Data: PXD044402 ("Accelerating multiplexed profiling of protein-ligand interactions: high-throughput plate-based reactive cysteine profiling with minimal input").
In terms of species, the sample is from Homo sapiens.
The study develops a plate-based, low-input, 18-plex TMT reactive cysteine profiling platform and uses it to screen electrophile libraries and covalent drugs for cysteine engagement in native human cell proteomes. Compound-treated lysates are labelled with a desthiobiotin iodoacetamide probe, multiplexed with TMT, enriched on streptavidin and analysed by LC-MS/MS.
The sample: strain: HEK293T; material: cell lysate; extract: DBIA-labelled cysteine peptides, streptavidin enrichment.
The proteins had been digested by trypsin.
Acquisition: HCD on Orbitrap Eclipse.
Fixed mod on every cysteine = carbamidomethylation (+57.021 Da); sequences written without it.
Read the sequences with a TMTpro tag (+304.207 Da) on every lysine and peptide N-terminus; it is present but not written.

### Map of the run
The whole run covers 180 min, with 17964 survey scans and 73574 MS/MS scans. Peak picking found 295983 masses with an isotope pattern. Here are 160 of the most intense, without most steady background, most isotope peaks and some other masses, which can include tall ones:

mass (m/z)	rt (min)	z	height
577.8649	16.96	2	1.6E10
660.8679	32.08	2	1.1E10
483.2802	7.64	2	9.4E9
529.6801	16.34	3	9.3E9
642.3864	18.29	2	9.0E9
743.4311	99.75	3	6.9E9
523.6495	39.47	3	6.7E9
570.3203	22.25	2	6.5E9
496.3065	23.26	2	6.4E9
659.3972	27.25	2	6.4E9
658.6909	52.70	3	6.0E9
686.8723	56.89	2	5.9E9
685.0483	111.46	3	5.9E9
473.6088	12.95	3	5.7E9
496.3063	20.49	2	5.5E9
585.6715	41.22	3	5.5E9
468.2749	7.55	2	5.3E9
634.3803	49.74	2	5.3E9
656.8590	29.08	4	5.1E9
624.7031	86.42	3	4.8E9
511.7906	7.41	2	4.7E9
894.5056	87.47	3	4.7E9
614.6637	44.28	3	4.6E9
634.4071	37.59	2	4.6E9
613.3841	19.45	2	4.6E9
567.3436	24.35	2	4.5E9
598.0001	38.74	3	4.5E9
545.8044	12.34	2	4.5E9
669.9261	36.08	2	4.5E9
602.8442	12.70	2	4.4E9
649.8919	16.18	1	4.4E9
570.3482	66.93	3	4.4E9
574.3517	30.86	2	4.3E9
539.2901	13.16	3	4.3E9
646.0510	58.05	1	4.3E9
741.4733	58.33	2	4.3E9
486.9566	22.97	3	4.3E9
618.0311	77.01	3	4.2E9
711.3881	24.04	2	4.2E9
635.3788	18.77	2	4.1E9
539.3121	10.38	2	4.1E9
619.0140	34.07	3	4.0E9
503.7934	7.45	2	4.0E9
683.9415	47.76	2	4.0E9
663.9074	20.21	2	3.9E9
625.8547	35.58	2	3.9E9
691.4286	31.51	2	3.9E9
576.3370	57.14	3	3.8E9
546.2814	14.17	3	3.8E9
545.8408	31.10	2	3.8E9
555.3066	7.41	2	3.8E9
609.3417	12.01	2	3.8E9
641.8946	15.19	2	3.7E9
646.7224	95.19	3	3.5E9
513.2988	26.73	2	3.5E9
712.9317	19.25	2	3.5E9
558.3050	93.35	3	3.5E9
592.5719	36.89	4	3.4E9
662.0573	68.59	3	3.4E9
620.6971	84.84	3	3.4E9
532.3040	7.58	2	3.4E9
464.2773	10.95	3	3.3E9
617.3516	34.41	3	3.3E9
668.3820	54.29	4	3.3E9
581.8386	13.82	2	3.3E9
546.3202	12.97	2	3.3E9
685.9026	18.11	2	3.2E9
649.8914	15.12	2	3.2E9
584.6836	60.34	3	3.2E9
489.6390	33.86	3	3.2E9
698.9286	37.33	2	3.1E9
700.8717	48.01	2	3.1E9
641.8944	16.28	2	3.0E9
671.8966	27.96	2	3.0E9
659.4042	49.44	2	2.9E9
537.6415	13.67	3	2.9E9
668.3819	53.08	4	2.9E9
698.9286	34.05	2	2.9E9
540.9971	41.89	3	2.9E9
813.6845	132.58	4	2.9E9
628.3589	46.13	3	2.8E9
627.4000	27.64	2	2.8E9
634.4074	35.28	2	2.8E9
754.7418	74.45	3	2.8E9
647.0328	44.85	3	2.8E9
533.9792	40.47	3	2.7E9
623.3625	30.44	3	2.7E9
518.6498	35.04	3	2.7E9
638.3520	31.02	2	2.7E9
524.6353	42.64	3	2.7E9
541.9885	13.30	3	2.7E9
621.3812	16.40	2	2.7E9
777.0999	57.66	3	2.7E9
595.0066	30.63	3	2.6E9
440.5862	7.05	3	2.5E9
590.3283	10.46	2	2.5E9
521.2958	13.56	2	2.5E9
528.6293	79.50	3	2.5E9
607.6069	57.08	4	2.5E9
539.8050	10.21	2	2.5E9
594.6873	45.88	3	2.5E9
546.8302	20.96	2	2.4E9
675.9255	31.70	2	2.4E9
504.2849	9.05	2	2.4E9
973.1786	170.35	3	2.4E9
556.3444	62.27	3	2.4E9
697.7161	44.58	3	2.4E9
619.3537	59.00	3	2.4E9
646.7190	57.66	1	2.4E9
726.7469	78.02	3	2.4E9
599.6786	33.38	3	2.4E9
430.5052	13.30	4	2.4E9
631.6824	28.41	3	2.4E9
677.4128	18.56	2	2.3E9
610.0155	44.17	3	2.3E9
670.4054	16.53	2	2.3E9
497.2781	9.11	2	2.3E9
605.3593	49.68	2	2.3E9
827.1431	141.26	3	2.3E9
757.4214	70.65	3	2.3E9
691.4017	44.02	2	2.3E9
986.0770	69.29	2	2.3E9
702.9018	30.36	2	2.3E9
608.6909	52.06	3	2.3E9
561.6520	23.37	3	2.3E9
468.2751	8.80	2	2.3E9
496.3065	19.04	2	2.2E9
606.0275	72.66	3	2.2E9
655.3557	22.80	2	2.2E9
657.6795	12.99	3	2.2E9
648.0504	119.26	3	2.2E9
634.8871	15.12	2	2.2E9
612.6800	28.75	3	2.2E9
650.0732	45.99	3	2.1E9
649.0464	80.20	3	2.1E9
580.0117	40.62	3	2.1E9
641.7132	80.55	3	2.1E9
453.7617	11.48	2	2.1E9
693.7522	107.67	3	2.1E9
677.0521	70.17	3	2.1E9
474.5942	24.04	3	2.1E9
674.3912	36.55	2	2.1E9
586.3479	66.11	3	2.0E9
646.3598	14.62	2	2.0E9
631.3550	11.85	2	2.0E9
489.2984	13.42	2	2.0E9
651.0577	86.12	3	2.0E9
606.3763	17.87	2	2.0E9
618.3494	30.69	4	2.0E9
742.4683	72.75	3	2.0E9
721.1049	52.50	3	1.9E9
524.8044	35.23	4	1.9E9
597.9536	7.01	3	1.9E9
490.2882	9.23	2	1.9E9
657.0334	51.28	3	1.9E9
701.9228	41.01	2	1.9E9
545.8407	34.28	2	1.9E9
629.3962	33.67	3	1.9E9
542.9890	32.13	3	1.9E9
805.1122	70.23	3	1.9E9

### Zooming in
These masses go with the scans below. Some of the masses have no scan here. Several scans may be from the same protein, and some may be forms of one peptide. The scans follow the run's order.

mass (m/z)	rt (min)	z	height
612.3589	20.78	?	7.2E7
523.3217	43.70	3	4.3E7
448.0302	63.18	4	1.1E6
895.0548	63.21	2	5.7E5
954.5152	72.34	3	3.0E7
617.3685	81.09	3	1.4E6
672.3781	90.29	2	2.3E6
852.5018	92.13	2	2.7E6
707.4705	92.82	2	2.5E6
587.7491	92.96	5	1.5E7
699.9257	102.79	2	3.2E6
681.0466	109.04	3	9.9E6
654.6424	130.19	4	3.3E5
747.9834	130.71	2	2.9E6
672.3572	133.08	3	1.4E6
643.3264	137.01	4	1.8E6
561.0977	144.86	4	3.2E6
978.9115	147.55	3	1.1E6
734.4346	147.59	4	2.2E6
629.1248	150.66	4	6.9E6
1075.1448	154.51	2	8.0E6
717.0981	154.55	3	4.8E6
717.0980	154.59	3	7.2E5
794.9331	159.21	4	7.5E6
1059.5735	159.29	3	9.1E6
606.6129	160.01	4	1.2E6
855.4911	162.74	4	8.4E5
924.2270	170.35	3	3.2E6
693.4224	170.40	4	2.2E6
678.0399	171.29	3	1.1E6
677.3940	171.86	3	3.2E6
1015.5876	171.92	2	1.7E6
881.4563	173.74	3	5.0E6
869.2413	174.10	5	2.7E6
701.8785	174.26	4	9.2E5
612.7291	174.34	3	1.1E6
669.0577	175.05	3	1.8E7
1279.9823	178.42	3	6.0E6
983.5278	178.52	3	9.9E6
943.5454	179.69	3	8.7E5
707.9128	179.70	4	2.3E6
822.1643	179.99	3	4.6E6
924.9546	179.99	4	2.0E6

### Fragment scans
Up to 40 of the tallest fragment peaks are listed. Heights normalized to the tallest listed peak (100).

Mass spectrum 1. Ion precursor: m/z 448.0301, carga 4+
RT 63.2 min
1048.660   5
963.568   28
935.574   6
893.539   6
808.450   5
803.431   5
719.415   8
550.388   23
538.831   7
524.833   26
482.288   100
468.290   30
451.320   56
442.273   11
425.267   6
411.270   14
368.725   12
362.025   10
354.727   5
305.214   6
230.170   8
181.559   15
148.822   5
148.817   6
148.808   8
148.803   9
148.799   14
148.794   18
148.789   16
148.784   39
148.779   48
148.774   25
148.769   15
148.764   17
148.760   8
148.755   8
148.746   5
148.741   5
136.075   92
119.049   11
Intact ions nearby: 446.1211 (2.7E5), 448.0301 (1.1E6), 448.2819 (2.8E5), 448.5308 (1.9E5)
Peptide call: RFQINIYVK, very high, 99%
Source protein: Lysosome membrane protein 2 (SCARB2, Q14108)
Peak identities: {"136.075": "Y immonium", "305.214": "whole tag", "368.725": "b3^2+", "425.267": "b4^2+", "451.320": "y1", "482.288": "b5^2+", "538.831": "b6^2+", "550.388": "y2", "719.415": "b3-NH3", "935.574": "a5", "963.568": "b5"}

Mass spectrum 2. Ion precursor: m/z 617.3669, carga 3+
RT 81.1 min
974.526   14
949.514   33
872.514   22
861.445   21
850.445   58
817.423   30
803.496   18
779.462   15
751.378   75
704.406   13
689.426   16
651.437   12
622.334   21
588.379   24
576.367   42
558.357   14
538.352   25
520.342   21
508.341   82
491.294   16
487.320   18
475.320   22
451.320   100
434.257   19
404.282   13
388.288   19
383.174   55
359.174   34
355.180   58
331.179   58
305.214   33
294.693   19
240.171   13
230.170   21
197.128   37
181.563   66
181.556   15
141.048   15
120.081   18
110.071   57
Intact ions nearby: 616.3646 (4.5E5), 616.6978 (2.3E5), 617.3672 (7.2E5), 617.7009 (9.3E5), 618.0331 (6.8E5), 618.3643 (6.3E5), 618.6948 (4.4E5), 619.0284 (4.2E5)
Peptide call: WMEVVVITHK, very high, 99%
Source protein: Transformation/transcription domain-associated protein (TRRAP, Q9Y4A5)
Peak identities: {"110.071": "H immonium", "294.693": "y2^2+", "305.214": "whole tag", "451.320": "y1", "491.294": "b1", "588.379": "y2", "622.334": "b2", "689.426": "y3", "751.378": "b3", "850.445": "b4", "949.514": "b5"}

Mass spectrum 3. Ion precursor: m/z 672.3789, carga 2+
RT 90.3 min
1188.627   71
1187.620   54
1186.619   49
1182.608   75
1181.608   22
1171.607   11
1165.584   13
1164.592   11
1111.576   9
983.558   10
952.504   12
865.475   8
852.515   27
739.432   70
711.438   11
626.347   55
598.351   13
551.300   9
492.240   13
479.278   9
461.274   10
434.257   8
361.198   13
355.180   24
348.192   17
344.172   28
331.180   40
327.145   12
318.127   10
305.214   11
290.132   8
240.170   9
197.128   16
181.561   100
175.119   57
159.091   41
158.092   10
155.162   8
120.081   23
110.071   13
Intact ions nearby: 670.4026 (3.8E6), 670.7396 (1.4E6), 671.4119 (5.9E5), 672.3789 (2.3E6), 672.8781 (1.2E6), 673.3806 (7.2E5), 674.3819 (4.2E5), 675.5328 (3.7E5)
Peptide call: SSFLIMWR, very high, 99%
Source protein: Vacuolar protein-sorting-associated protein 25 (VPS25, Q9BRG1)
Peak identities: {"120.081": "F immonium", "158.092": "y1-NH3", "159.091": "W immonium", "175.119": "y1", "305.214": "whole tag", "344.172": "y2-NH3", "348.192": "int(SFL)", "361.198": "y2", "461.274": "int(SFLI)", "479.278": "b2", "492.240": "y3", "598.351": "a3", "626.347": "b3", "711.438": "a4", "739.432": "b4", "852.515": "b5", "865.475": "y6", "952.504": "y7", "983.558": "b6"}

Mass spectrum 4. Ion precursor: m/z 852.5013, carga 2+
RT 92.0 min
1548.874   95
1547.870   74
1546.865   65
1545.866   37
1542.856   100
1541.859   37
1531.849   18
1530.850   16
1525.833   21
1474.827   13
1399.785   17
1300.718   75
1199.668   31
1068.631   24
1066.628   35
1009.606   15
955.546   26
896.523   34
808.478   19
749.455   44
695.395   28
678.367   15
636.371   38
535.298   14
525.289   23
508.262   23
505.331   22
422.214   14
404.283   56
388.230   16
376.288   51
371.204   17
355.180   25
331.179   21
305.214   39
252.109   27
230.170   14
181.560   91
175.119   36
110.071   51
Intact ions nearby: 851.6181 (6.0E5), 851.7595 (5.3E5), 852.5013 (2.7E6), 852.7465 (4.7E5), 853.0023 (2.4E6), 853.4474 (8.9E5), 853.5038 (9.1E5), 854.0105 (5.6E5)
Peptide call: VTMLFLGLHNVR, very high, 99%
Source protein: Aspartate--tRNA ligase, cytoplasmic (DARS1, P14868)
Peak identities: {"110.071": "H immonium", "175.119": "y1", "252.109": "int(HN)", "305.214": "whole tag", "371.204": "y3-NH3", "376.288": "a1", "388.230": "y3", "404.283": "b1", "422.214": "int(GLHN)", "505.331": "b2", "508.262": "y4-NH3", "525.289": "y4", "636.371": "b3", "678.367": "y6-NH3", "695.395": "y6", "749.455": "b4", "808.478": "y7", "896.523": "b5", "955.546": "y8", "1009.606": "b6", "1066.628": "b7", "1068.631": "y9", "1199.668": "y10", "1300.718": "y11"}

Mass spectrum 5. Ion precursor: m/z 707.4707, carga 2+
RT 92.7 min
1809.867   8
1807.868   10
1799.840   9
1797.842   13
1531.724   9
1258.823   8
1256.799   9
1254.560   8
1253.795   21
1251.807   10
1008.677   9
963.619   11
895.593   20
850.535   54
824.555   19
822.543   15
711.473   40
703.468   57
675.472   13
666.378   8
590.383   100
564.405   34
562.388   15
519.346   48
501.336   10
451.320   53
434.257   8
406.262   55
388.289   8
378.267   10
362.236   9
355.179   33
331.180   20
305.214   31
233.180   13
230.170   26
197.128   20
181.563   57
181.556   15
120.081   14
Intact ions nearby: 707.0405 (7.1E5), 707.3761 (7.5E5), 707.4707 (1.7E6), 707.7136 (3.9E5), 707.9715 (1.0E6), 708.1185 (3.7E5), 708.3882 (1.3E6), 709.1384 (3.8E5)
Peptide call: TIALFLK, low, 55%; else TIAFLLK, very low, 15%
Peak identities, assuming the first: {"120.081": "F immonium", "305.214": "whole tag", "378.267": "a1", "406.262": "b1", "451.320": "y1", "501.336": "b2-H2O", "519.346": "b2", "562.388": "a3", "564.405": "y2", "590.383": "b3", "675.472": "a4", "703.468": "b4", "711.473": "y3", "822.543": "a5", "824.555": "y4", "850.535": "b5", "895.593": "y5", "963.619": "b6", "1008.677": "y6"}

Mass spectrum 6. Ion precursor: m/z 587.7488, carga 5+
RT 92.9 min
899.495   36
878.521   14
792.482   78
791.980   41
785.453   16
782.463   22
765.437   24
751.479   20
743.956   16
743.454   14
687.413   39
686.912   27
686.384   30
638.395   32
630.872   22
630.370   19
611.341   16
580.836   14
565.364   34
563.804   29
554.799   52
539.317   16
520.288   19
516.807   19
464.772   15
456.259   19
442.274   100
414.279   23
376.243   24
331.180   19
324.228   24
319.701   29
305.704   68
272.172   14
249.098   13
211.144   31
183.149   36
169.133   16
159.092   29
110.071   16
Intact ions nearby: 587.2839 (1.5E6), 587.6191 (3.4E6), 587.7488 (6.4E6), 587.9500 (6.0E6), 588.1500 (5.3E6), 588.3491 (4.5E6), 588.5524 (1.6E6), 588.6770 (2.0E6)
Peptide call: HPVLCQSLLPILVQHITGPVRPR, very high, 99%
Source protein: Myb-binding protein 1A (MYBBP1A, Q9BQG0)
Peak identities: {"110.071": "H immonium", "183.149": "int(LP-CO)", "211.144": "int(LP)", "272.172": "y2", "319.701": "b3^2+", "324.228": "int(LLP)", "376.243": "b4^2+", "414.279": "a1", "442.274": "b1", "456.259": "b5^2+", "516.807": "y9^2+", "520.288": "b6^2+", "554.799": "b7-H2O^2+", "563.804": "b7^2+", "580.836": "y10^2+", "611.341": "b8-H2O^2+", "630.370": "y11^2+", "630.872": "y11^2+ 13C", "638.395": "b3", "686.912": "y12^2+", "687.413": "y12^2+ 13C", "743.454": "y13^2+", "743.956": "y13^2+ 13C", "751.479": "b4", "765.437": "y7-NH3", "782.463": "y7", "791.980": "y14^2+", "792.482": "y14^2+ 13C", "878.521": "y8-NH3"}

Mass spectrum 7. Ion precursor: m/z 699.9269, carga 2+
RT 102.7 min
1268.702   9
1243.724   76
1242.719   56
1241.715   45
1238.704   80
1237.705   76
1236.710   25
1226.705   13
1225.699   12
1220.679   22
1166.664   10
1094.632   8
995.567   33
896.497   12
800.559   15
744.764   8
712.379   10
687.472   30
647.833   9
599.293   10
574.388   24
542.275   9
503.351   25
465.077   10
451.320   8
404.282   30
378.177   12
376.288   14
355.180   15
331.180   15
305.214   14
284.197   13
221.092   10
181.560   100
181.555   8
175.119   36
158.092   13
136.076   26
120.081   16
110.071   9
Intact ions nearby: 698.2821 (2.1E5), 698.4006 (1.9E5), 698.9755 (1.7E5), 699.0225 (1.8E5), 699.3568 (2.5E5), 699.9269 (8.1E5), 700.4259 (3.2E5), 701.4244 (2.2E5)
Peptide call: VVALLGFGYR, very high, 99%
Source protein: Bcl-2 homologous antagonist/killer (BAK1, Q16611)
Peak identities: {"120.081": "F immonium", "136.076": "Y immonium", "158.092": "y1-NH3", "175.119": "y1", "284.197": "int(VAL)", "305.214": "whole tag", "376.288": "a1", "378.177": "y3-NH3", "404.282": "b1", "503.351": "b2", "542.275": "y4", "574.388": "b3", "599.293": "y5", "687.472": "b4", "712.379": "y6", "800.559": "b5", "896.497": "y8", "995.567": "y9"}

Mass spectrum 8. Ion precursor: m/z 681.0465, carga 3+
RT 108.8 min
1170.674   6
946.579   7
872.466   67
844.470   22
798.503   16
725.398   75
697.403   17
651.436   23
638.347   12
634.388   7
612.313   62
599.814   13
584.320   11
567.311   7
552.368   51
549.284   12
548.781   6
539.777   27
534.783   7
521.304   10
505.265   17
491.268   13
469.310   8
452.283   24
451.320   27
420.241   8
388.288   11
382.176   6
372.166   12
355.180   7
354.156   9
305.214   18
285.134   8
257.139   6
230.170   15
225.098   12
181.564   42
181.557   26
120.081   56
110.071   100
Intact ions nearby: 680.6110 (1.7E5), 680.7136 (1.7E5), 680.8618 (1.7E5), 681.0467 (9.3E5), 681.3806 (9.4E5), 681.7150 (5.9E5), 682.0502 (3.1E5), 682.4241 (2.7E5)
Peptide call: FCLFHSFFVTK, very high, 99%
Source protein: Myb-binding protein 1A (MYBBP1A, Q9BQG0)
Peak identities: {"110.071": "H immonium", "120.081": "F immonium", "225.098": "int(HS)", "257.139": "int(FH-CO)", "285.134": "int(FH)", "305.214": "whole tag", "354.156": "int(FHS-H2O)", "372.166": "int(FHS)", "382.176": "int(SFF)", "451.320": "y1", "452.283": "b1", "505.265": "b5^2+", "539.777": "b6-H2O^2+", "548.781": "b6^2+", "552.368": "y2", "584.320": "a2", "612.313": "b2", "651.436": "y3", "697.403": "a3", "725.398": "b3", "798.503": "y4", "844.470": "a4", "872.466": "b4"}

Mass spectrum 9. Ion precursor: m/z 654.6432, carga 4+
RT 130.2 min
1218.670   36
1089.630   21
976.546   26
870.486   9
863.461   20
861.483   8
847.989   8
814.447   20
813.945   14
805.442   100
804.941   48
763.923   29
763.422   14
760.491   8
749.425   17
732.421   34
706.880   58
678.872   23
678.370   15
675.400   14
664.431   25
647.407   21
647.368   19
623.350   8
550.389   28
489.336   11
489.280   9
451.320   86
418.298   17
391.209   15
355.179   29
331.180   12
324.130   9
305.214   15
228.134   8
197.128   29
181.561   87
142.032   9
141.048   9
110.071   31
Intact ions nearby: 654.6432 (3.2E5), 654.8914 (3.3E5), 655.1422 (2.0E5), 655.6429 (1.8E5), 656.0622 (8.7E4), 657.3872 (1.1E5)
Peptide call: IAQDMLLEHGITLVINVK, very high, 99%
Source protein: 1-phosphatidylinositol 3-phosphate 5-kinase (PIKFYVE, Q9Y2I7)
Peak identities: {"110.071": "H immonium", "228.134": "int(IN)", "305.214": "whole tag", "324.130": "int(EHG)", "418.298": "b1", "451.320": "y1", "489.336": "b2", "550.389": "y2", "647.407": "y3-NH3", "664.431": "y3", "678.370": "b9^2+", "678.872": "b9^2+ 13C", "706.880": "b10^2+", "732.421": "b4", "760.491": "y4-NH3", "763.422": "b11^2+", "804.941": "b12-H2O^2+", "813.945": "b12^2+", "814.447": "b12^2+ 13C", "861.483": "b13-H2O^2+", "863.461": "b5", "870.486": "b13^2+", "976.546": "b6", "1089.630": "b7", "1218.670": "b8"}

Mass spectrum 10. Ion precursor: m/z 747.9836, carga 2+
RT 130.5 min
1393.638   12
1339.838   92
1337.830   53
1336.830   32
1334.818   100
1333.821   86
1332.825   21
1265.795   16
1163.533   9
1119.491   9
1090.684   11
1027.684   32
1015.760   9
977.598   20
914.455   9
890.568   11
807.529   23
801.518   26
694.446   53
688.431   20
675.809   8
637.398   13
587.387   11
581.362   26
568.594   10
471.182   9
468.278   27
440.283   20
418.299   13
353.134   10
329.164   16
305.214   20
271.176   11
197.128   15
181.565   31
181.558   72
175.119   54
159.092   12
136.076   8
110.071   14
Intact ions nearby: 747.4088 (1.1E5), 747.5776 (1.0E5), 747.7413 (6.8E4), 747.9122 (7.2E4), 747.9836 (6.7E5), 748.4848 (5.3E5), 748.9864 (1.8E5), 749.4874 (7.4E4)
Peptide call: YLLLTSIVLR, very high, 99%
Source protein: Transmembrane protein 168 (TMEM168, Q9H0V1)
Peak identities: {"136.076": "Y immonium", "175.119": "y1", "271.176": "y2-NH3", "305.214": "whole tag", "440.283": "a1", "468.278": "b1", "581.362": "b2", "587.387": "y5", "688.431": "y6", "694.446": "b3", "801.518": "y7", "807.529": "b4", "890.568": "b5-H2O", "977.598": "b6-H2O", "1027.684": "y9", "1090.684": "b7-H2O"}

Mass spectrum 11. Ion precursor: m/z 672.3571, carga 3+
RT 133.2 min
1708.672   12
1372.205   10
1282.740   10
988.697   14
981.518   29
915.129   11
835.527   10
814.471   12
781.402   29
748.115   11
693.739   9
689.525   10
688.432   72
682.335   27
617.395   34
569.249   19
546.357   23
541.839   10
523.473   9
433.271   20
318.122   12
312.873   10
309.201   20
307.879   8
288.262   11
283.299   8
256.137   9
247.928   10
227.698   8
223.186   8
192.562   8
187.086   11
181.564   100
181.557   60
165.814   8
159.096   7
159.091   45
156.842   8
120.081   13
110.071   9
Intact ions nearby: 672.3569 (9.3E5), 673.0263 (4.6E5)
Peptide call: QLAAWCSLVLSFCR, very high, 99%
Source protein: Vacuolar protein-sorting-associated protein 25 (VPS25, Q9BRG1)
Peak identities: {"120.081": "F immonium", "159.091": "W immonium", "318.122": "y2-NH3", "433.271": "b1", "546.357": "b2", "569.249": "y4", "617.395": "b3", "682.335": "y5", "688.432": "b4", "781.402": "y6", "981.518": "y8"}

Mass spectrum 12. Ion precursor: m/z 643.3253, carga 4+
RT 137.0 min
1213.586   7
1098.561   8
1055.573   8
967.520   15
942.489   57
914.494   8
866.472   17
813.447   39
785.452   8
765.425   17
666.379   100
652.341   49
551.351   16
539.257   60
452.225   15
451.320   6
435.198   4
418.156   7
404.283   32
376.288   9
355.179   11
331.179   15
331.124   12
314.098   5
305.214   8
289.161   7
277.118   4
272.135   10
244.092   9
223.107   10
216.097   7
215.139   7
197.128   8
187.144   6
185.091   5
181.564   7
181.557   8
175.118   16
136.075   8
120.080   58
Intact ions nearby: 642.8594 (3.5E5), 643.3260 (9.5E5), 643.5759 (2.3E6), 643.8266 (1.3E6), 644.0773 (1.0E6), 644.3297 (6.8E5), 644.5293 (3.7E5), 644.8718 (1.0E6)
Peptide call: VFDFELSSQDMTTLLSYNR, very high, 99%
Source protein: Aldo-keto reductase family 1 member B1 (AKR1B1, P15121)
Peak identities: {"120.080": "F immonium", "136.075": "Y immonium", "175.118": "y1", "187.144": "int(TL-CO)", "197.128": "int(TL-H2O)", "215.139": "int(TL)", "216.097": "int(SQ)", "244.092": "int(QD)", "272.135": "y2-NH3", "277.118": "int(FE)", "289.161": "y2", "305.214": "whole tag", "331.124": "int(SQD)", "376.288": "a1", "404.283": "b1", "418.156": "int(SSQD)", "435.198": "y3-NH3", "452.225": "y3", "539.257": "y4", "551.351": "b2", "652.341": "y5", "666.379": "b3", "765.425": "y6", "785.452": "a4", "813.447": "b4", "866.472": "y7", "914.494": "a5", "942.489": "b5", "967.520": "y8", "1055.573": "b6", "1098.561": "y9", "1213.586": "y10"}

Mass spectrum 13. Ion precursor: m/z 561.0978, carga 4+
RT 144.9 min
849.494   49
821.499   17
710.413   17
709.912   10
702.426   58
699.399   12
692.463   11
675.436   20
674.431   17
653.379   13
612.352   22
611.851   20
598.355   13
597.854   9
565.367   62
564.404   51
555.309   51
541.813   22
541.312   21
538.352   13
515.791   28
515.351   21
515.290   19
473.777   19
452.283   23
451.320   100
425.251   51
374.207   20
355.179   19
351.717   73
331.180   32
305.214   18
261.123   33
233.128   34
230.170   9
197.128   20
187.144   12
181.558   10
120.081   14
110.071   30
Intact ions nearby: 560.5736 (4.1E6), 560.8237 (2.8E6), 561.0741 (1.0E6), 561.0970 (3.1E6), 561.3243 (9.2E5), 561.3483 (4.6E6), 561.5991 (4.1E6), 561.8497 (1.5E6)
Peptide call: FLHFPYLLTLQLK, very high, 99%
Source protein: Ubiquitin carboxyl-terminal hydrolase 47 (USP47, Q96K76)
Peak identities: {"110.071": "H immonium", "120.081": "F immonium", "233.128": "int(PY-CO)", "261.123": "int(PY)", "305.214": "whole tag", "351.717": "b3^2+", "374.207": "int(PYL)", "425.251": "b4^2+", "451.320": "y1", "452.283": "b1", "473.777": "b5^2+", "555.309": "b6^2+", "564.404": "y2", "565.367": "b2", "611.851": "b7^2+", "612.352": "b7^2+ 13C", "674.431": "a3", "675.436": "y3-NH3", "692.463": "y3", "702.426": "b3", "709.912": "b9-H2O^2+", "710.413": "b9-H2O^2+ 13C", "821.499": "a4", "849.494": "b4"}

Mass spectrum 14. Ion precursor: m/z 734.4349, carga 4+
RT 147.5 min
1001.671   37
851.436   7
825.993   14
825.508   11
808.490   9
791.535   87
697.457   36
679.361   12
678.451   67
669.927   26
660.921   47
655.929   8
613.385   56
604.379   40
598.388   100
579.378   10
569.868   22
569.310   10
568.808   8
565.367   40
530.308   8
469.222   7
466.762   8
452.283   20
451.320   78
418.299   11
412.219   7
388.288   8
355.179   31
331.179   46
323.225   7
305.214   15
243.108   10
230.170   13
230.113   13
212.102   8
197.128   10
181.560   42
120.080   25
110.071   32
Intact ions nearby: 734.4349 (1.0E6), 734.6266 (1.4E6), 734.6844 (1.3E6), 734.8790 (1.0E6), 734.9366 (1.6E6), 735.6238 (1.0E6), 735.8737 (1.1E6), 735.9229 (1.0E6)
Peptide call: FLIIPLHSLMPTVNQTQVFK, very high, 99%
Source protein: ATP-dependent DNA/RNA helicase DHX36 (DHX36, Q9H2U1)
Peak identities: {"110.071": "H immonium", "120.080": "F immonium", "212.102": "int(QT-H2O)", "230.113": "int(QT)", "243.108": "int(NQ)", "305.214": "whole tag", "412.219": "int(PTVN)", "451.320": "y1", "452.283": "b1", "469.222": "int(HSLM)", "565.367": "b2", "569.868": "b7^2+", "598.388": "y2", "604.379": "b8-H2O^2+", "613.385": "b8^2+", "660.921": "b9-H2O^2+", "669.927": "b9^2+", "678.451": "b3", "679.361": "int(PLHSLM)", "697.457": "y3", "791.535": "b4", "808.490": "y4-NH3", "825.508": "y4", "1001.671": "b6"}

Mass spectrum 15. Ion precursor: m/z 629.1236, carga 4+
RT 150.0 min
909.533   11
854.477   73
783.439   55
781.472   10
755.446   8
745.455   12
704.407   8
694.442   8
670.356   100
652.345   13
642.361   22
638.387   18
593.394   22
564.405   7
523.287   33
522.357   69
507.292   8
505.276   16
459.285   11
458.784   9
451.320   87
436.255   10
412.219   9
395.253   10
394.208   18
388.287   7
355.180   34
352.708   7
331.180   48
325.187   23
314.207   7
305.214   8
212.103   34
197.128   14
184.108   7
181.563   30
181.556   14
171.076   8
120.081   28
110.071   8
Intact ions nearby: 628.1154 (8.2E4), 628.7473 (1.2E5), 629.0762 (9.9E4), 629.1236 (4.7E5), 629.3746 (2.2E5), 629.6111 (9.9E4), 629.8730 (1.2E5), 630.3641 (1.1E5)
Peptide call: MSFIAPNLSIIIGASTAAK, very high, 99%
Source protein: U4/U6 small nuclear ribonucleoprotein Prp31 (PRPF31, Q8WWY3)
Peak identities: {"120.081": "F immonium", "184.108": "int(PN-CO)", "212.103": "int(PN)", "305.214": "whole tag", "314.207": "int(LSI)", "325.187": "int(PNL)", "412.219": "int(PNLS)", "436.255": "b1", "451.320": "y1", "505.276": "b2-H2O", "522.357": "y2", "523.287": "b2", "593.394": "y3", "638.387": "int(PNLSII)", "642.361": "a3", "652.345": "b3-H2O", "670.356": "b3", "694.442": "y4", "755.446": "a4", "781.472": "y5", "783.439": "b4", "854.477": "b5", "909.533": "y7"}

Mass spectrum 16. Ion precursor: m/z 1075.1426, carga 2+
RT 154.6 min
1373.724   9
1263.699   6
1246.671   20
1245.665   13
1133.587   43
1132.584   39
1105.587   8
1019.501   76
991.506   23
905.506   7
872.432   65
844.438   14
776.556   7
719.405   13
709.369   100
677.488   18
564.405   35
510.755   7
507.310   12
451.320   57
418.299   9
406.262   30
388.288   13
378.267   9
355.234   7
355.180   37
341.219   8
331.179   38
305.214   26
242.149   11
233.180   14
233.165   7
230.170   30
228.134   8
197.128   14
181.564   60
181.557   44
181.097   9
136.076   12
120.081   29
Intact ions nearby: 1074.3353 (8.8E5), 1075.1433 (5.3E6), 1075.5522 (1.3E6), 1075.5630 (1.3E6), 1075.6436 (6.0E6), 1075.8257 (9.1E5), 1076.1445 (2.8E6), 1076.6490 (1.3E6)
Peptide call: TTSDYFLLQVLLK, very high, 99%
Source protein: SUMO-activating enzyme subunit 1 (SAE1, Q9UBE0)
Peak identities: {"120.081": "F immonium", "136.076": "Y immonium", "228.134": "int(QV)", "242.149": "int(LQ)", "305.214": "whole tag", "341.219": "int(LQV)", "355.234": "int(LLQ)", "378.267": "a1", "406.262": "b1", "451.320": "y1", "507.310": "b2", "564.405": "y2", "677.488": "y3", "709.369": "b4", "776.556": "y4", "844.438": "a5", "872.432": "b5", "991.506": "a6", "1019.501": "b6", "1132.584": "b7", "1133.587": "b7 13C", "1245.665": "b8", "1246.671": "b8 13C", "1373.724": "b9"}

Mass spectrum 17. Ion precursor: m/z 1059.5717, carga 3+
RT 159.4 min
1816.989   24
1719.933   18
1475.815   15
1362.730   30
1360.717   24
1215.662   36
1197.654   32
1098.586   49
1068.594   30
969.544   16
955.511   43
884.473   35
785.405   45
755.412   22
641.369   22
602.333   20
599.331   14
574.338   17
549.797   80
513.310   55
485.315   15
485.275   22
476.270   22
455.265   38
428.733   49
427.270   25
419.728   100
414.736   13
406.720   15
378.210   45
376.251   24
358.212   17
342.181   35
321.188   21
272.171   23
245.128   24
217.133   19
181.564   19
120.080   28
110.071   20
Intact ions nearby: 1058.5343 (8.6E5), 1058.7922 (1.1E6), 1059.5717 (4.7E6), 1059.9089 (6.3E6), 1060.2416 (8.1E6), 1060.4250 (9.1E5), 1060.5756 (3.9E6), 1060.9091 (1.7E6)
Peptide call: AHQNTLEVYPPFLFFLAVGGVYHPR, very high, 99%
Source protein: Glutathione S-transferase 3, mitochondrial (MGST3, O14880)
Peak identities: {"110.071": "H immonium", "120.080": "F immonium", "217.133": "int(PF-CO)", "245.128": "int(PF)", "272.171": "y2", "321.188": "b3^2+", "342.181": "int(PPF)", "358.212": "int(PFL)", "376.251": "b1", "378.210": "b4^2+", "419.728": "b5-H2O^2+", "428.733": "b5^2+", "455.265": "int(PPFL)", "476.270": "b6-H2O^2+", "485.275": "b6^2+", "485.315": "a2", "513.310": "b2", "549.797": "b7^2+", "599.331": "b8^2+", "602.333": "int(PPFLF)", "641.369": "b3", "755.412": "b4", "785.405": "y7", "884.473": "y8", "955.511": "y9", "969.544": "b6", "1068.594": "y10", "1098.586": "b7", "1197.654": "b8", "1215.662": "y11", "1360.717": "b9", "1362.730": "y12", "1475.815": "y13", "1719.933": "y15", "1816.989": "y16"}

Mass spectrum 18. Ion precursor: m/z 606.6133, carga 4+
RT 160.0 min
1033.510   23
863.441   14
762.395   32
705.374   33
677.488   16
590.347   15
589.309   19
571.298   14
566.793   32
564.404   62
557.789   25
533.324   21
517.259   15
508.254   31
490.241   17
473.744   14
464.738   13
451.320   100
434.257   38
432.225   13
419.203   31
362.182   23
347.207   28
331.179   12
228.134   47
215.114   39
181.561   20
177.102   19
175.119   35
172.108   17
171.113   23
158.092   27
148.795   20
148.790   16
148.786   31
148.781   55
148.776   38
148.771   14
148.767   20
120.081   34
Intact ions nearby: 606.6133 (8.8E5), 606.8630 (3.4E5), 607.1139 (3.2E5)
Peptide call: EVGDGTTSVVIIAAELLK, very high, 99%
Source protein: T-complex protein 1 subunit alpha (TCP1, P17987)
Peak identities: {"434.257": "b1", "451.320": "y1", "533.324": "b2", "564.404": "y2", "590.347": "b3", "677.488": "y3", "705.374": "b4", "762.395": "b5", "863.441": "b6", "1033.510": "b8-H2O"}

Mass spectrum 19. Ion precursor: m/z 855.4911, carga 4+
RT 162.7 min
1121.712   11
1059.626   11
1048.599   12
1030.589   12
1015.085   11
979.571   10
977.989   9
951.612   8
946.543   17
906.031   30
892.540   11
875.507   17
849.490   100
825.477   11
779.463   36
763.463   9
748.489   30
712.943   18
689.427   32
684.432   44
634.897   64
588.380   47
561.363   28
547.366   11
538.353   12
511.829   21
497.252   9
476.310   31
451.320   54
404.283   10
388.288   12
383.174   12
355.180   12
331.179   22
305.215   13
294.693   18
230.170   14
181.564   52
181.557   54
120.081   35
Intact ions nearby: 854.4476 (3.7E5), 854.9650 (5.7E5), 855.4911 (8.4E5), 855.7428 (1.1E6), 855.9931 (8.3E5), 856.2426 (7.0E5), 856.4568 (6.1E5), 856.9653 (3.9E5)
Peptide call: KVDAVFVGTGDLFAAM[Oxidation]LLAWTHK, very high, 99%
Source protein: Pyridoxal kinase (PDXK, O00764)
Peak identities: {"120.081": "F immonium", "294.693": "y2^2+", "305.215": "whole tag", "451.320": "y1", "476.310": "b3^2+", "511.829": "b4^2+", "561.363": "b5^2+", "588.380": "y2", "634.897": "b6^2+", "684.432": "b7^2+", "689.427": "y3", "712.943": "b8^2+", "763.463": "b9^2+", "849.490": "b11^2+", "875.507": "y4", "906.031": "b12^2+", "946.543": "y5", "951.612": "b3", "979.571": "b13^2+", "1015.085": "b14^2+", "1059.626": "y6", "1121.712": "b5"}

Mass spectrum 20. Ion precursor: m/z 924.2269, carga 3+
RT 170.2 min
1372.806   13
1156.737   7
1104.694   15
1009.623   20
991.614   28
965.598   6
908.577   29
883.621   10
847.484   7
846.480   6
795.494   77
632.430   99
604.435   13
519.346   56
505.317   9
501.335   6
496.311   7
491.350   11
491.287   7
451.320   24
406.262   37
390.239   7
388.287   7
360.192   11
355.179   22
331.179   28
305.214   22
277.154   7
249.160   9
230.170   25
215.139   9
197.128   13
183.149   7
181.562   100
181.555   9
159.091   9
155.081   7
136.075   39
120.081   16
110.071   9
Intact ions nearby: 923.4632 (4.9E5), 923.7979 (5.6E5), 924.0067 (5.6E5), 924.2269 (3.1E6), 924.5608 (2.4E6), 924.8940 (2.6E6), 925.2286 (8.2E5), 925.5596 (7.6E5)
Peptide call: TLIYITLYISECLKK, very high, 99%
Source protein: Actin-related protein 2/3 complex subunit 3 (ARPC3, O15145)
Peak identities: {"136.075": "Y immonium", "197.128": "int(IT-H2O)", "215.139": "int(IT)", "249.160": "int(IY-CO)", "277.154": "int(IY)", "305.214": "whole tag", "390.239": "int(LIY)", "406.262": "b1", "451.320": "y1", "491.287": "int(IYIT)", "491.350": "a2", "501.335": "b2-H2O", "519.346": "b2", "604.435": "a3", "632.430": "b3", "795.494": "b4", "883.621": "y2", "908.577": "b5", "991.614": "b6-H2O", "1009.623": "b6", "1104.694": "b7-H2O", "1156.737": "y4", "1372.806": "y6"}

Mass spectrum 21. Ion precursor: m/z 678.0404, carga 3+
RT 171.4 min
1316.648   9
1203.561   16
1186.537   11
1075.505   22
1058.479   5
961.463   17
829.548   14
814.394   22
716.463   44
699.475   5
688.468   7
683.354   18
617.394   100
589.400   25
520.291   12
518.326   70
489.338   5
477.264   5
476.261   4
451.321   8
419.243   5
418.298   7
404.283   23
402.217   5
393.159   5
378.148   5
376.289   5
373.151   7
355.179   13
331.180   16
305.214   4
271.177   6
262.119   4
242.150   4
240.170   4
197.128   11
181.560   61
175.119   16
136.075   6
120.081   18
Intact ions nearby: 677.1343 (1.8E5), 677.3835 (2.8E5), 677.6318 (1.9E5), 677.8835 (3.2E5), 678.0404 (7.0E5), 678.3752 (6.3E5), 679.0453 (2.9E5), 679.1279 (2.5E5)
Peptide call: VNVVLQNFMYTMLR, very high, 99%
Source protein: Protein SDA1 homolog (SDAD1, Q9NVU7)
Peak identities: {"120.081": "F immonium", "136.075": "Y immonium", "175.119": "y1", "242.150": "int(LQ)", "262.119": "int(NF)", "271.177": "y2-NH3", "305.214": "whole tag", "376.289": "a1", "393.159": "int(NFM)", "402.217": "y3-NH3", "404.283": "b1", "419.243": "y3", "518.326": "b2", "520.291": "y4", "589.400": "a3", "617.394": "b3", "683.354": "y5", "688.468": "a4", "716.463": "b4", "814.394": "y6", "829.548": "b5", "961.463": "y7", "1058.479": "y8-NH3", "1075.505": "y8", "1186.537": "y9-NH3", "1203.561": "y9", "1316.648": "y10"}

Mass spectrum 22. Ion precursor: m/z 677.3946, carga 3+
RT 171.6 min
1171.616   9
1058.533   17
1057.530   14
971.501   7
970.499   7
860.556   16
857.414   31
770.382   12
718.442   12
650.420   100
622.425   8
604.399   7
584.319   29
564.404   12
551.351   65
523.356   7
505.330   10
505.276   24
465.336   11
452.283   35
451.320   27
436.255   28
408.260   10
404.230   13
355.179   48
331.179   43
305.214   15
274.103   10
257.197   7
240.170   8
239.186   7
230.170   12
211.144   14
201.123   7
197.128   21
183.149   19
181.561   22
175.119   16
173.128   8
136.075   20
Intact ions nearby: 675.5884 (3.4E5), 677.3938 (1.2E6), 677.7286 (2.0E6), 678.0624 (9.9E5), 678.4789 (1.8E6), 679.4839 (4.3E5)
Peptide call: FVVPLLSISADFYVR, very high, 99%
Source protein: tRNA (guanine(26)-N(2))-dimethyltransferase (TRMT1, Q9NXH9)
Peak identities: {"136.075": "Y immonium", "173.128": "int(LS-CO)", "175.119": "y1", "183.149": "int(PL-CO)", "197.128": "int(VP)", "201.123": "int(LS)", "211.144": "int(PL)", "274.103": "int(SAD)", "305.214": "whole tag", "452.283": "b1", "523.356": "a2", "551.351": "b2", "584.319": "y4", "622.425": "a3", "650.420": "b3", "770.382": "y6", "857.414": "y7", "860.556": "b5", "970.499": "y8", "971.501": "y8 13C", "1057.530": "y9", "1058.533": "y9 13C"}

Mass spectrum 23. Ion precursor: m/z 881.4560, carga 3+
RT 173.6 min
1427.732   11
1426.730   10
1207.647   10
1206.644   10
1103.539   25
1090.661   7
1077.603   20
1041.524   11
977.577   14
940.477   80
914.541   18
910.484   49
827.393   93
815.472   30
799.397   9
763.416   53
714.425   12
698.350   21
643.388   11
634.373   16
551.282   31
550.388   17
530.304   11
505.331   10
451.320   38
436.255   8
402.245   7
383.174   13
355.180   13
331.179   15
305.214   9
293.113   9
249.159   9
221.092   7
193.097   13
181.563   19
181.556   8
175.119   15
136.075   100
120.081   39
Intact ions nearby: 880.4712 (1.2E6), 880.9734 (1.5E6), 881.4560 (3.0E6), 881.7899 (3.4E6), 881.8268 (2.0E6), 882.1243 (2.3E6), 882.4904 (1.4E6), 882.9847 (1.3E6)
Peptide call: MDFELYLGYEYVTALQNLR, very high, 99%
Source protein: Serotransferrin (TF, Q29443, Bos taurus), a common contaminant
Peak identities: {"120.081": "F immonium", "136.075": "Y immonium", "175.119": "y1", "193.097": "int(GY-CO)", "221.092": "int(GY)", "293.113": "int(YE)", "305.214": "whole tag", "402.245": "y3", "436.255": "b1", "530.304": "y4", "551.282": "b2", "643.388": "y5", "698.350": "b3", "714.425": "y6", "799.397": "a4", "815.472": "y7", "827.393": "b4", "914.541": "y8", "940.477": "b5", "1077.603": "y9", "1103.539": "b6", "1206.644": "y10", "1207.647": "y10 13C", "1426.730": "y12", "1427.732": "y12 13C"}

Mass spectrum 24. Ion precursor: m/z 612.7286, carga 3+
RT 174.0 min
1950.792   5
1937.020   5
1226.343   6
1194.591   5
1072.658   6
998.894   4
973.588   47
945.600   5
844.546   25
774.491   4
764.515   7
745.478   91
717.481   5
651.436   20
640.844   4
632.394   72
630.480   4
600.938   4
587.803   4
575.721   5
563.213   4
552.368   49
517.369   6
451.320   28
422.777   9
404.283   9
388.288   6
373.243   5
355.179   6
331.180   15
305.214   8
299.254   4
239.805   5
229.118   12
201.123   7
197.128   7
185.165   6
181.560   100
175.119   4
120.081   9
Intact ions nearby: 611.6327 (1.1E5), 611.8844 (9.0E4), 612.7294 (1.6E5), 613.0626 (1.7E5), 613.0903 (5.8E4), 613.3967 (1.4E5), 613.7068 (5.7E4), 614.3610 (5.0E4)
Peptide call: VLDLVEVLVTK, very high, 99%
Source protein: Myb-binding protein 1A (MYBBP1A, Q9BQG0)
Peak identities: {"201.123": "int(VT)", "229.118": "int(LD)", "305.214": "whole tag", "404.283": "b1", "451.320": "y1", "517.369": "b2", "552.368": "y2", "632.394": "b3", "651.436": "y3", "717.481": "a4", "745.478": "b4", "764.515": "y4", "844.546": "b5", "945.600": "a6", "973.588": "b6", "1072.658": "b7"}

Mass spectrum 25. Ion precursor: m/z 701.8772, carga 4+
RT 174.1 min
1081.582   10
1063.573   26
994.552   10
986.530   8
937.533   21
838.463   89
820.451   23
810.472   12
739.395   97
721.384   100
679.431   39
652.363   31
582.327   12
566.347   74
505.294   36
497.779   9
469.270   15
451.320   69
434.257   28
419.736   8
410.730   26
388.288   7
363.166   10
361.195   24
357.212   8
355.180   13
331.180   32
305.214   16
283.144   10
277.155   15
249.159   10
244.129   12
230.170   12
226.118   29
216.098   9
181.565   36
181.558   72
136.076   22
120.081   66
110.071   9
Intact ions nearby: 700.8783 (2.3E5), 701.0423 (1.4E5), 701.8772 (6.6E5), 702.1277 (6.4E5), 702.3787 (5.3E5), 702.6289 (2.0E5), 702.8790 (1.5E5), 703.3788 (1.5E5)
Peptide call: EAFSVVGSVLYFTNFCLDK, very high, 99%
Source protein: Zinc finger CCHC domain-containing protein 8 (ZCCHC8, Q6NZY4)
Peak identities: {"120.081": "F immonium", "136.076": "Y immonium", "216.098": "int(TN)", "226.118": "int(VGS-H2O)", "244.129": "int(VGS)", "249.159": "int(LY-CO)", "277.155": "int(LY)", "305.214": "whole tag", "357.212": "int(GSVL)", "363.166": "int(FTN)", "434.257": "b1", "451.320": "y1", "505.294": "b2", "566.347": "y2", "652.363": "b3", "679.431": "y3", "721.384": "b4-H2O", "739.395": "b4", "810.472": "a5", "820.451": "b5-H2O", "838.463": "b5", "937.533": "b6", "986.530": "y5", "994.552": "b7", "1063.573": "b8-H2O", "1081.582": "b8"}

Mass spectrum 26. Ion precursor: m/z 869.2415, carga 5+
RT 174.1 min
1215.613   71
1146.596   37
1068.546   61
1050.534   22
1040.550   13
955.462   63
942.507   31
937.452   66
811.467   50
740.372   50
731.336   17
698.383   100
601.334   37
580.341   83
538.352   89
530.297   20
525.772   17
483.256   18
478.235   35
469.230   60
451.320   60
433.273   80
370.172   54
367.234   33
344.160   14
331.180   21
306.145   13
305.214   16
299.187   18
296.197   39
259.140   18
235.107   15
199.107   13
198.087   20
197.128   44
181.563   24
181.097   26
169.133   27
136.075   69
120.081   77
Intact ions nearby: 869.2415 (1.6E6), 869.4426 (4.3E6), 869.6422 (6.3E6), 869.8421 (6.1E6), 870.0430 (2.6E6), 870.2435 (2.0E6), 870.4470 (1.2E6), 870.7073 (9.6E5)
Peptide call: QFCQSLFPVVAYAYCTIPTYPSGQIGFMLCSK, high, 90%
Source protein: Spermidine synthase (SRM, P19623)
Peak identities: {"120.081": "F immonium", "136.075": "Y immonium", "169.133": "int(PV-CO)", "181.097": "int(PT-H2O)", "197.128": "int(PV)", "199.107": "int(PT)", "235.107": "int(AY)", "296.197": "int(PVV)", "305.214": "whole tag", "306.145": "int(AYA)", "367.234": "int(PVVA)", "370.172": "int(PSGQ)", "433.273": "b1", "451.320": "y1", "483.256": "int(PSGQI)", "530.297": "int(PVVAY)", "538.352": "y2", "580.341": "b2", "601.334": "int(PVVAYA)", "698.383": "y3", "740.372": "b3", "811.467": "y4", "937.452": "b5-H2O", "942.507": "y5", "955.462": "b5", "1040.550": "a6", "1050.534": "b6-H2O", "1068.546": "b6", "1146.596": "y7", "1215.613": "b7"}

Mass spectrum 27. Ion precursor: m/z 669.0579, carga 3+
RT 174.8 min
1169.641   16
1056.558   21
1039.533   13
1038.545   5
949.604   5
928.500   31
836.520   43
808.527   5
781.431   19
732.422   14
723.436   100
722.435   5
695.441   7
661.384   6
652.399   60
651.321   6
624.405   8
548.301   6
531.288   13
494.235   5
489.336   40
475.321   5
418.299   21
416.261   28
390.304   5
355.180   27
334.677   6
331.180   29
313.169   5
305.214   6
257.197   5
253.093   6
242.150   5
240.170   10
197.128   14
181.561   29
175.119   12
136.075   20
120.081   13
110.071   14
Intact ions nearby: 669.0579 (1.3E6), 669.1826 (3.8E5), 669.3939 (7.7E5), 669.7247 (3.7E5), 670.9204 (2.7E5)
Peptide call: LAYAIIQFLHDQLR, very high, 99%
Source protein: Small glutamine-rich tetratricopeptide repeat-containing protein alpha (SGTA, O43765)
Peak identities: {"110.071": "H immonium", "120.081": "F immonium", "136.075": "Y immonium", "175.119": "y1", "242.150": "int(IQ)", "253.093": "int(HD)", "305.214": "whole tag", "334.677": "y5^2+", "390.304": "a1", "416.261": "y3", "418.299": "b1", "489.336": "b2", "494.235": "int(LHDQ)", "531.288": "y4", "624.405": "a3", "651.321": "y5-NH3", "652.399": "b3", "695.441": "a4", "723.436": "b4", "781.431": "y6", "808.527": "a5", "836.520": "b5", "928.500": "y7", "949.604": "b6", "1038.545": "y8-H2O", "1039.533": "y8-NH3", "1056.558": "y8", "1169.641": "y9"}

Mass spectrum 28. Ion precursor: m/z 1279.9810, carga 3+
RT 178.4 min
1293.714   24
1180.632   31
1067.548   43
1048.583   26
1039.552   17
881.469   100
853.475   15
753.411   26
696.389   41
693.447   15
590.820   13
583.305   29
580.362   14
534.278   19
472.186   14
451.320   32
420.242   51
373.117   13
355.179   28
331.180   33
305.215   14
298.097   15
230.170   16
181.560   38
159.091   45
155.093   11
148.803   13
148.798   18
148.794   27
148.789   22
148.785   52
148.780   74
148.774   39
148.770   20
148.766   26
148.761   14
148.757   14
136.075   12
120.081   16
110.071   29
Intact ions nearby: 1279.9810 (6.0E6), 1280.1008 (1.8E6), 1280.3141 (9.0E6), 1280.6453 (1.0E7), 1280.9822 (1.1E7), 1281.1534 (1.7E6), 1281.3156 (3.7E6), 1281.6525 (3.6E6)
Peptide call: DYLGQWLLIYFGFTHCPDVCPEELEK, high, 90%
Source protein: Protein SCO1 homolog, mitochondrial (SCO1, O75880)
Peak identities: {"110.071": "H immonium", "120.081": "F immonium", "136.075": "Y immonium", "159.091": "W immonium", "298.097": "int(HC)", "305.215": "whole tag", "373.117": "int(CPD)", "420.242": "b1", "451.320": "y1", "472.186": "int(CPDV)", "580.362": "y2", "583.305": "b2", "693.447": "y3", "696.389": "b3", "753.411": "b4", "853.475": "a5", "881.469": "b5", "1039.552": "a6", "1048.583": "y6", "1067.548": "b6", "1180.632": "b7", "1293.714": "b8"}

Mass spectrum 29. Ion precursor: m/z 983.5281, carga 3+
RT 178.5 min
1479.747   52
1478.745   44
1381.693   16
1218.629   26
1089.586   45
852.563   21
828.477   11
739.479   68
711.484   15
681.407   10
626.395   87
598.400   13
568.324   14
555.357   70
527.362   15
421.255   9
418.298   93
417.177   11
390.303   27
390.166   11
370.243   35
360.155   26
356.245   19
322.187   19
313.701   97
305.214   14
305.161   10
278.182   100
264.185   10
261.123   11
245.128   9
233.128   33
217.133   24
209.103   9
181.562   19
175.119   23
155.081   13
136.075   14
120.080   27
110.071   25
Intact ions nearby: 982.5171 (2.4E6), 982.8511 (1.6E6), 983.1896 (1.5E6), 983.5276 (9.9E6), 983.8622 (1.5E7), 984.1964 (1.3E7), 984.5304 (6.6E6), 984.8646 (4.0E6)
Peptide call: IHALITGPFDTPYEGGFFLFVFR, very high, 99%
Source protein: Ubiquitin-conjugating enzyme E2 Z (UBE2Z, Q9H832)
Peak identities: {"110.071": "H immonium", "120.080": "F immonium", "136.075": "Y immonium", "155.081": "int(GP)", "175.119": "y1", "209.103": "int(HA)", "217.133": "int(PF-CO)", "233.128": "int(PY-CO)", "245.128": "int(PF)", "261.123": "int(PY)", "278.182": "b2^2+", "305.161": "y2-NH3", "305.214": "whole tag", "313.701": "b3^2+", "322.187": "y2", "360.155": "int(PFD)", "370.243": "b4^2+", "390.166": "int(PYE)", "390.303": "a1", "417.177": "int(GPFD)", "418.298": "b1", "421.255": "y3", "527.362": "a2", "555.357": "b2", "568.324": "y4", "598.400": "a3", "626.395": "b3", "681.407": "y5", "711.484": "a4", "739.479": "b4", "828.477": "y6", "852.563": "b5", "1089.586": "y9", "1218.629": "y10", "1381.693": "y11", "1478.745": "y12", "1479.747": "y12 13C"}

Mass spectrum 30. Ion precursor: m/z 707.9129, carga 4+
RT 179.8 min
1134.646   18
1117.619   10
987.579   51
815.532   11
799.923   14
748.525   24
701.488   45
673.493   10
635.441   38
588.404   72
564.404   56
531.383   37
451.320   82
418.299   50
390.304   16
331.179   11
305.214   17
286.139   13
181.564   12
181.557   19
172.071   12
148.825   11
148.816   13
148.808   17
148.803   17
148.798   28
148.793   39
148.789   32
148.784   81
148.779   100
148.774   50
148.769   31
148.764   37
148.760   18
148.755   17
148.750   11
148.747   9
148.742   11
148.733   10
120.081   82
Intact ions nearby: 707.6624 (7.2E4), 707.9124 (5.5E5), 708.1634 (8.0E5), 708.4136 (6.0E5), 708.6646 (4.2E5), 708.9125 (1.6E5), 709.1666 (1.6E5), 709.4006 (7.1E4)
Peptide call: IIGINGDFFANMVVDAVLAIK, very high, 99%
Source protein: T-complex protein 1 subunit alpha (TCP1, P17987)
Peak identities: {"120.081": "F immonium", "172.071": "int(NG)", "286.139": "int(VDA)", "305.214": "whole tag", "390.304": "a1", "418.299": "b1", "451.320": "y1", "531.383": "b2", "564.404": "y2", "588.404": "b3", "635.441": "y3", "673.493": "a4", "701.488": "b4", "748.525": "y4", "815.532": "b5", "987.579": "b7", "1117.619": "b8-NH3", "1134.646": "b8"}

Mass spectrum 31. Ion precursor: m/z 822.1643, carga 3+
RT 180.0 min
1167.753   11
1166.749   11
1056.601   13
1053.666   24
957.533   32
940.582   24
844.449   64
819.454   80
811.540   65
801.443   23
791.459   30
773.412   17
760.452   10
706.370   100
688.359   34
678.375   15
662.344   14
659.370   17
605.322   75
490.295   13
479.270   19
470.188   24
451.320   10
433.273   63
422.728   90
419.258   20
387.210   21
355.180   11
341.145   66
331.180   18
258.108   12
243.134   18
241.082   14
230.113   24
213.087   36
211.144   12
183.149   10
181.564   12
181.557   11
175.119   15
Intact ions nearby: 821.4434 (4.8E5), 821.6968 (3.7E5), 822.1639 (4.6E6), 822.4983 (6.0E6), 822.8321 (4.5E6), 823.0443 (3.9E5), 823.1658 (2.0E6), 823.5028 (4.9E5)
Peptide call: QPENALVLELLEPLLSIIR, very high, 99%
Source protein: Myb-binding protein 1A (MYBBP1A, Q9BQG0)
Peak identities: {"175.119": "y1", "341.145": "int(PEN)", "433.273": "b1", "659.370": "b3", "773.412": "b4", "811.540": "y7", "844.449": "b5", "940.582": "y8", "957.533": "b6", "1053.666": "y9", "1056.601": "b7", "1166.749": "y10", "1167.753": "y10 13C"}

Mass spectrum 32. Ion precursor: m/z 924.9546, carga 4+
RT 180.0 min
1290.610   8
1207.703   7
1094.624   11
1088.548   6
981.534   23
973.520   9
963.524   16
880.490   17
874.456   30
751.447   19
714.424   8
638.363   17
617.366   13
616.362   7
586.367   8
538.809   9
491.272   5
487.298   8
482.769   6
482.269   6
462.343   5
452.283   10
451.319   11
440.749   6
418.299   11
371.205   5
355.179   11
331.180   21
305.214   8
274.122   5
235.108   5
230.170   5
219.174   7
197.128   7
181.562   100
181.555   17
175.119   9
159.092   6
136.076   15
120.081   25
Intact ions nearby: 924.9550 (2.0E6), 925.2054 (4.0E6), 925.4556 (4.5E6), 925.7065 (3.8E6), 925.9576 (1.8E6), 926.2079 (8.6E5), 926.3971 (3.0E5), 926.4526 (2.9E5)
Peptide call: FWLETLLCLIGESFDDYSDDVCGAVVNVR, very high, 99%
Source protein: Eukaryotic translation initiation factor 4E (EIF4E, P06730)
Peak identities: {"120.081": "F immonium", "136.076": "Y immonium", "159.092": "W immonium", "175.119": "y1", "235.108": "int(SF)", "274.122": "int(LC)", "305.214": "whole tag", "371.205": "y3-NH3", "452.283": "b1", "487.298": "y4", "586.367": "y5", "638.363": "b2", "714.424": "y7", "751.447": "b3", "874.456": "y8", "880.490": "b4", "963.524": "b5-H2O", "973.520": "y9", "981.534": "b5", "1088.548": "y10", "1094.624": "b6", "1207.703": "b7", "1290.610": "y12"}

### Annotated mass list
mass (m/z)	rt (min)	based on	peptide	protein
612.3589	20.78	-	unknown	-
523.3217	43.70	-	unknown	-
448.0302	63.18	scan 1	RFQINIYVK	SCARB2
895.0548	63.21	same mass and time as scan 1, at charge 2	RFQINIYVK	SCARB2
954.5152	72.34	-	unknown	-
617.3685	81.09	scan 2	WMEVVVITHK	TRRAP
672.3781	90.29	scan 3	SSFLIMWR	VPS25
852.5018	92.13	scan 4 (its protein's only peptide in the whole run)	VTMLFLGLHNVR	DARS1 (rests on one peptide)
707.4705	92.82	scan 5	TIALFLK (uncertain)	-
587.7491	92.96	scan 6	HPVLCQSLLPILVQHITGPVRPR	MYBBP1A
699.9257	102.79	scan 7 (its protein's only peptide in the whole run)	VVALLGFGYR	BAK1 (rests on one peptide)
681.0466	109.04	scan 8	FCLFHSFFVTK	MYBBP1A
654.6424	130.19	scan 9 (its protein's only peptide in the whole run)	IAQDMLLEHGITLVINVK	PIKFYVE (rests on one peptide)
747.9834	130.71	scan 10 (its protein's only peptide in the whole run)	YLLLTSIVLR	TMEM168 (rests on one peptide)
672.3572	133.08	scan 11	QLAAWCSLVLSFCR	VPS25
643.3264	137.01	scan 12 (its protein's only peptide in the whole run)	VFDFELSSQDMTTLLSYNR	AKR1B1 (rests on one peptide)
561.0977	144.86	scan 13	FLHFPYLLTLQLK	USP47
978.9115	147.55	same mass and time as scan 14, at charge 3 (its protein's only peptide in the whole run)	FLIIPLHSLMPTVNQTQVFK	DHX36 (rests on one peptide)
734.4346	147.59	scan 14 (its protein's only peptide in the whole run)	FLIIPLHSLMPTVNQTQVFK	DHX36 (rests on one peptide)
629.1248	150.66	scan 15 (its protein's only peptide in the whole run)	MSFIAPNLSIIIGASTAAK	PRPF31 (rests on one peptide)
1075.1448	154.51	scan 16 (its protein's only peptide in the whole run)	TTSDYFLLQVLLK	SAE1 (rests on one peptide)
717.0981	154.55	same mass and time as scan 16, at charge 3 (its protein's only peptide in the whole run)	TTSDYFLLQVLLK	SAE1 (rests on one peptide)
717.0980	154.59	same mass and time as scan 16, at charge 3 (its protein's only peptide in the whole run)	TTSDYFLLQVLLK	SAE1 (rests on one peptide)
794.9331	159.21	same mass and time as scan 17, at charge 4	AHQNTLEVYPPFLFFLAVGGVYHPR	MGST3
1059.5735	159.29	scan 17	AHQNTLEVYPPFLFFLAVGGVYHPR	MGST3
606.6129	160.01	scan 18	EVGDGTTSVVIIAAELLK	TCP1
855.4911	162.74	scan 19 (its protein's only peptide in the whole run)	KVDAVFVGTGDLFAAM[Oxidation]LLAWTHK	PDXK (rests on one peptide)
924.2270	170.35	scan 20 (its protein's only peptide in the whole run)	TLIYITLYISECLKK	ARPC3 (rests on one peptide)
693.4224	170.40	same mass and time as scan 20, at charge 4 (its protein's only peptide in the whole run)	TLIYITLYISECLKK	ARPC3 (rests on one peptide)
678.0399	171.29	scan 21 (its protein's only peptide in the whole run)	VNVVLQNFMYTMLR	SDAD1 (rests on one peptide)
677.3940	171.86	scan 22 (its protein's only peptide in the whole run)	FVVPLLSISADFYVR	TRMT1 (rests on one peptide)
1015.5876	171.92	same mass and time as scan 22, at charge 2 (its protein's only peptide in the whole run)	FVVPLLSISADFYVR	TRMT1 (rests on one peptide)
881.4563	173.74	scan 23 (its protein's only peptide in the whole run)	MDFELYLGYEYVTALQNLR	TF of Bos taurus, a contaminant (rests on one peptide)
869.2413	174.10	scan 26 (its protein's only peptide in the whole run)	QFCQSLFPVVAYAYCTIPTYPSGQIGFMLCSK	SRM (rests on one peptide)
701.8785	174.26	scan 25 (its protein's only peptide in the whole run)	EAFSVVGSVLYFTNFCLDK	ZCCHC8 (rests on one peptide)
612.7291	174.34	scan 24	VLDLVEVLVTK	MYBBP1A
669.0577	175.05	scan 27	LAYAIIQFLHDQLR	SGTA
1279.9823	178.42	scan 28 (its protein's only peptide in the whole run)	DYLGQWLLIYFGFTHCPDVCPEELEK	SCO1 (rests on one peptide)
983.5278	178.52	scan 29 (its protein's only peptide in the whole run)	IHALITGPFDTPYEGGFFLFVFR	UBE2Z (rests on one peptide)
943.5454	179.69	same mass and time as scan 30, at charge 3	IIGINGDFFANMVVDAVLAIK	TCP1
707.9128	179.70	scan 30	IIGINGDFFANMVVDAVLAIK	TCP1
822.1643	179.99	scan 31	QPENALVLELLEPLLSIIR	MYBBP1A
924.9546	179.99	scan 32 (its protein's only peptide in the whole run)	FWLETLLCLIGESFDDYSDDVCGAVVNVR	EIF4E (rests on one peptide)

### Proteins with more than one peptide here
- Scans 3 and 11: 2 peptides of Vacuolar protein-sorting-associated protein 25 (VPS25, Q9BRG1). These scans cover residues 29-42 and 95-102 of its 176 residues.
- Scans 6, 8, 24 and 31: 4 peptides of Myb-binding protein 1A (MYBBP1A, Q9BQG0). These scans cover residues 478-488, 828-857 and 1005-1027 of its 1328 residues.
- Scans 18 and 30: 2 peptides of T-complex protein 1 subunit alpha (TCP1, P17987). These scans cover residues 85-102 and 160-180 of its 556 residues.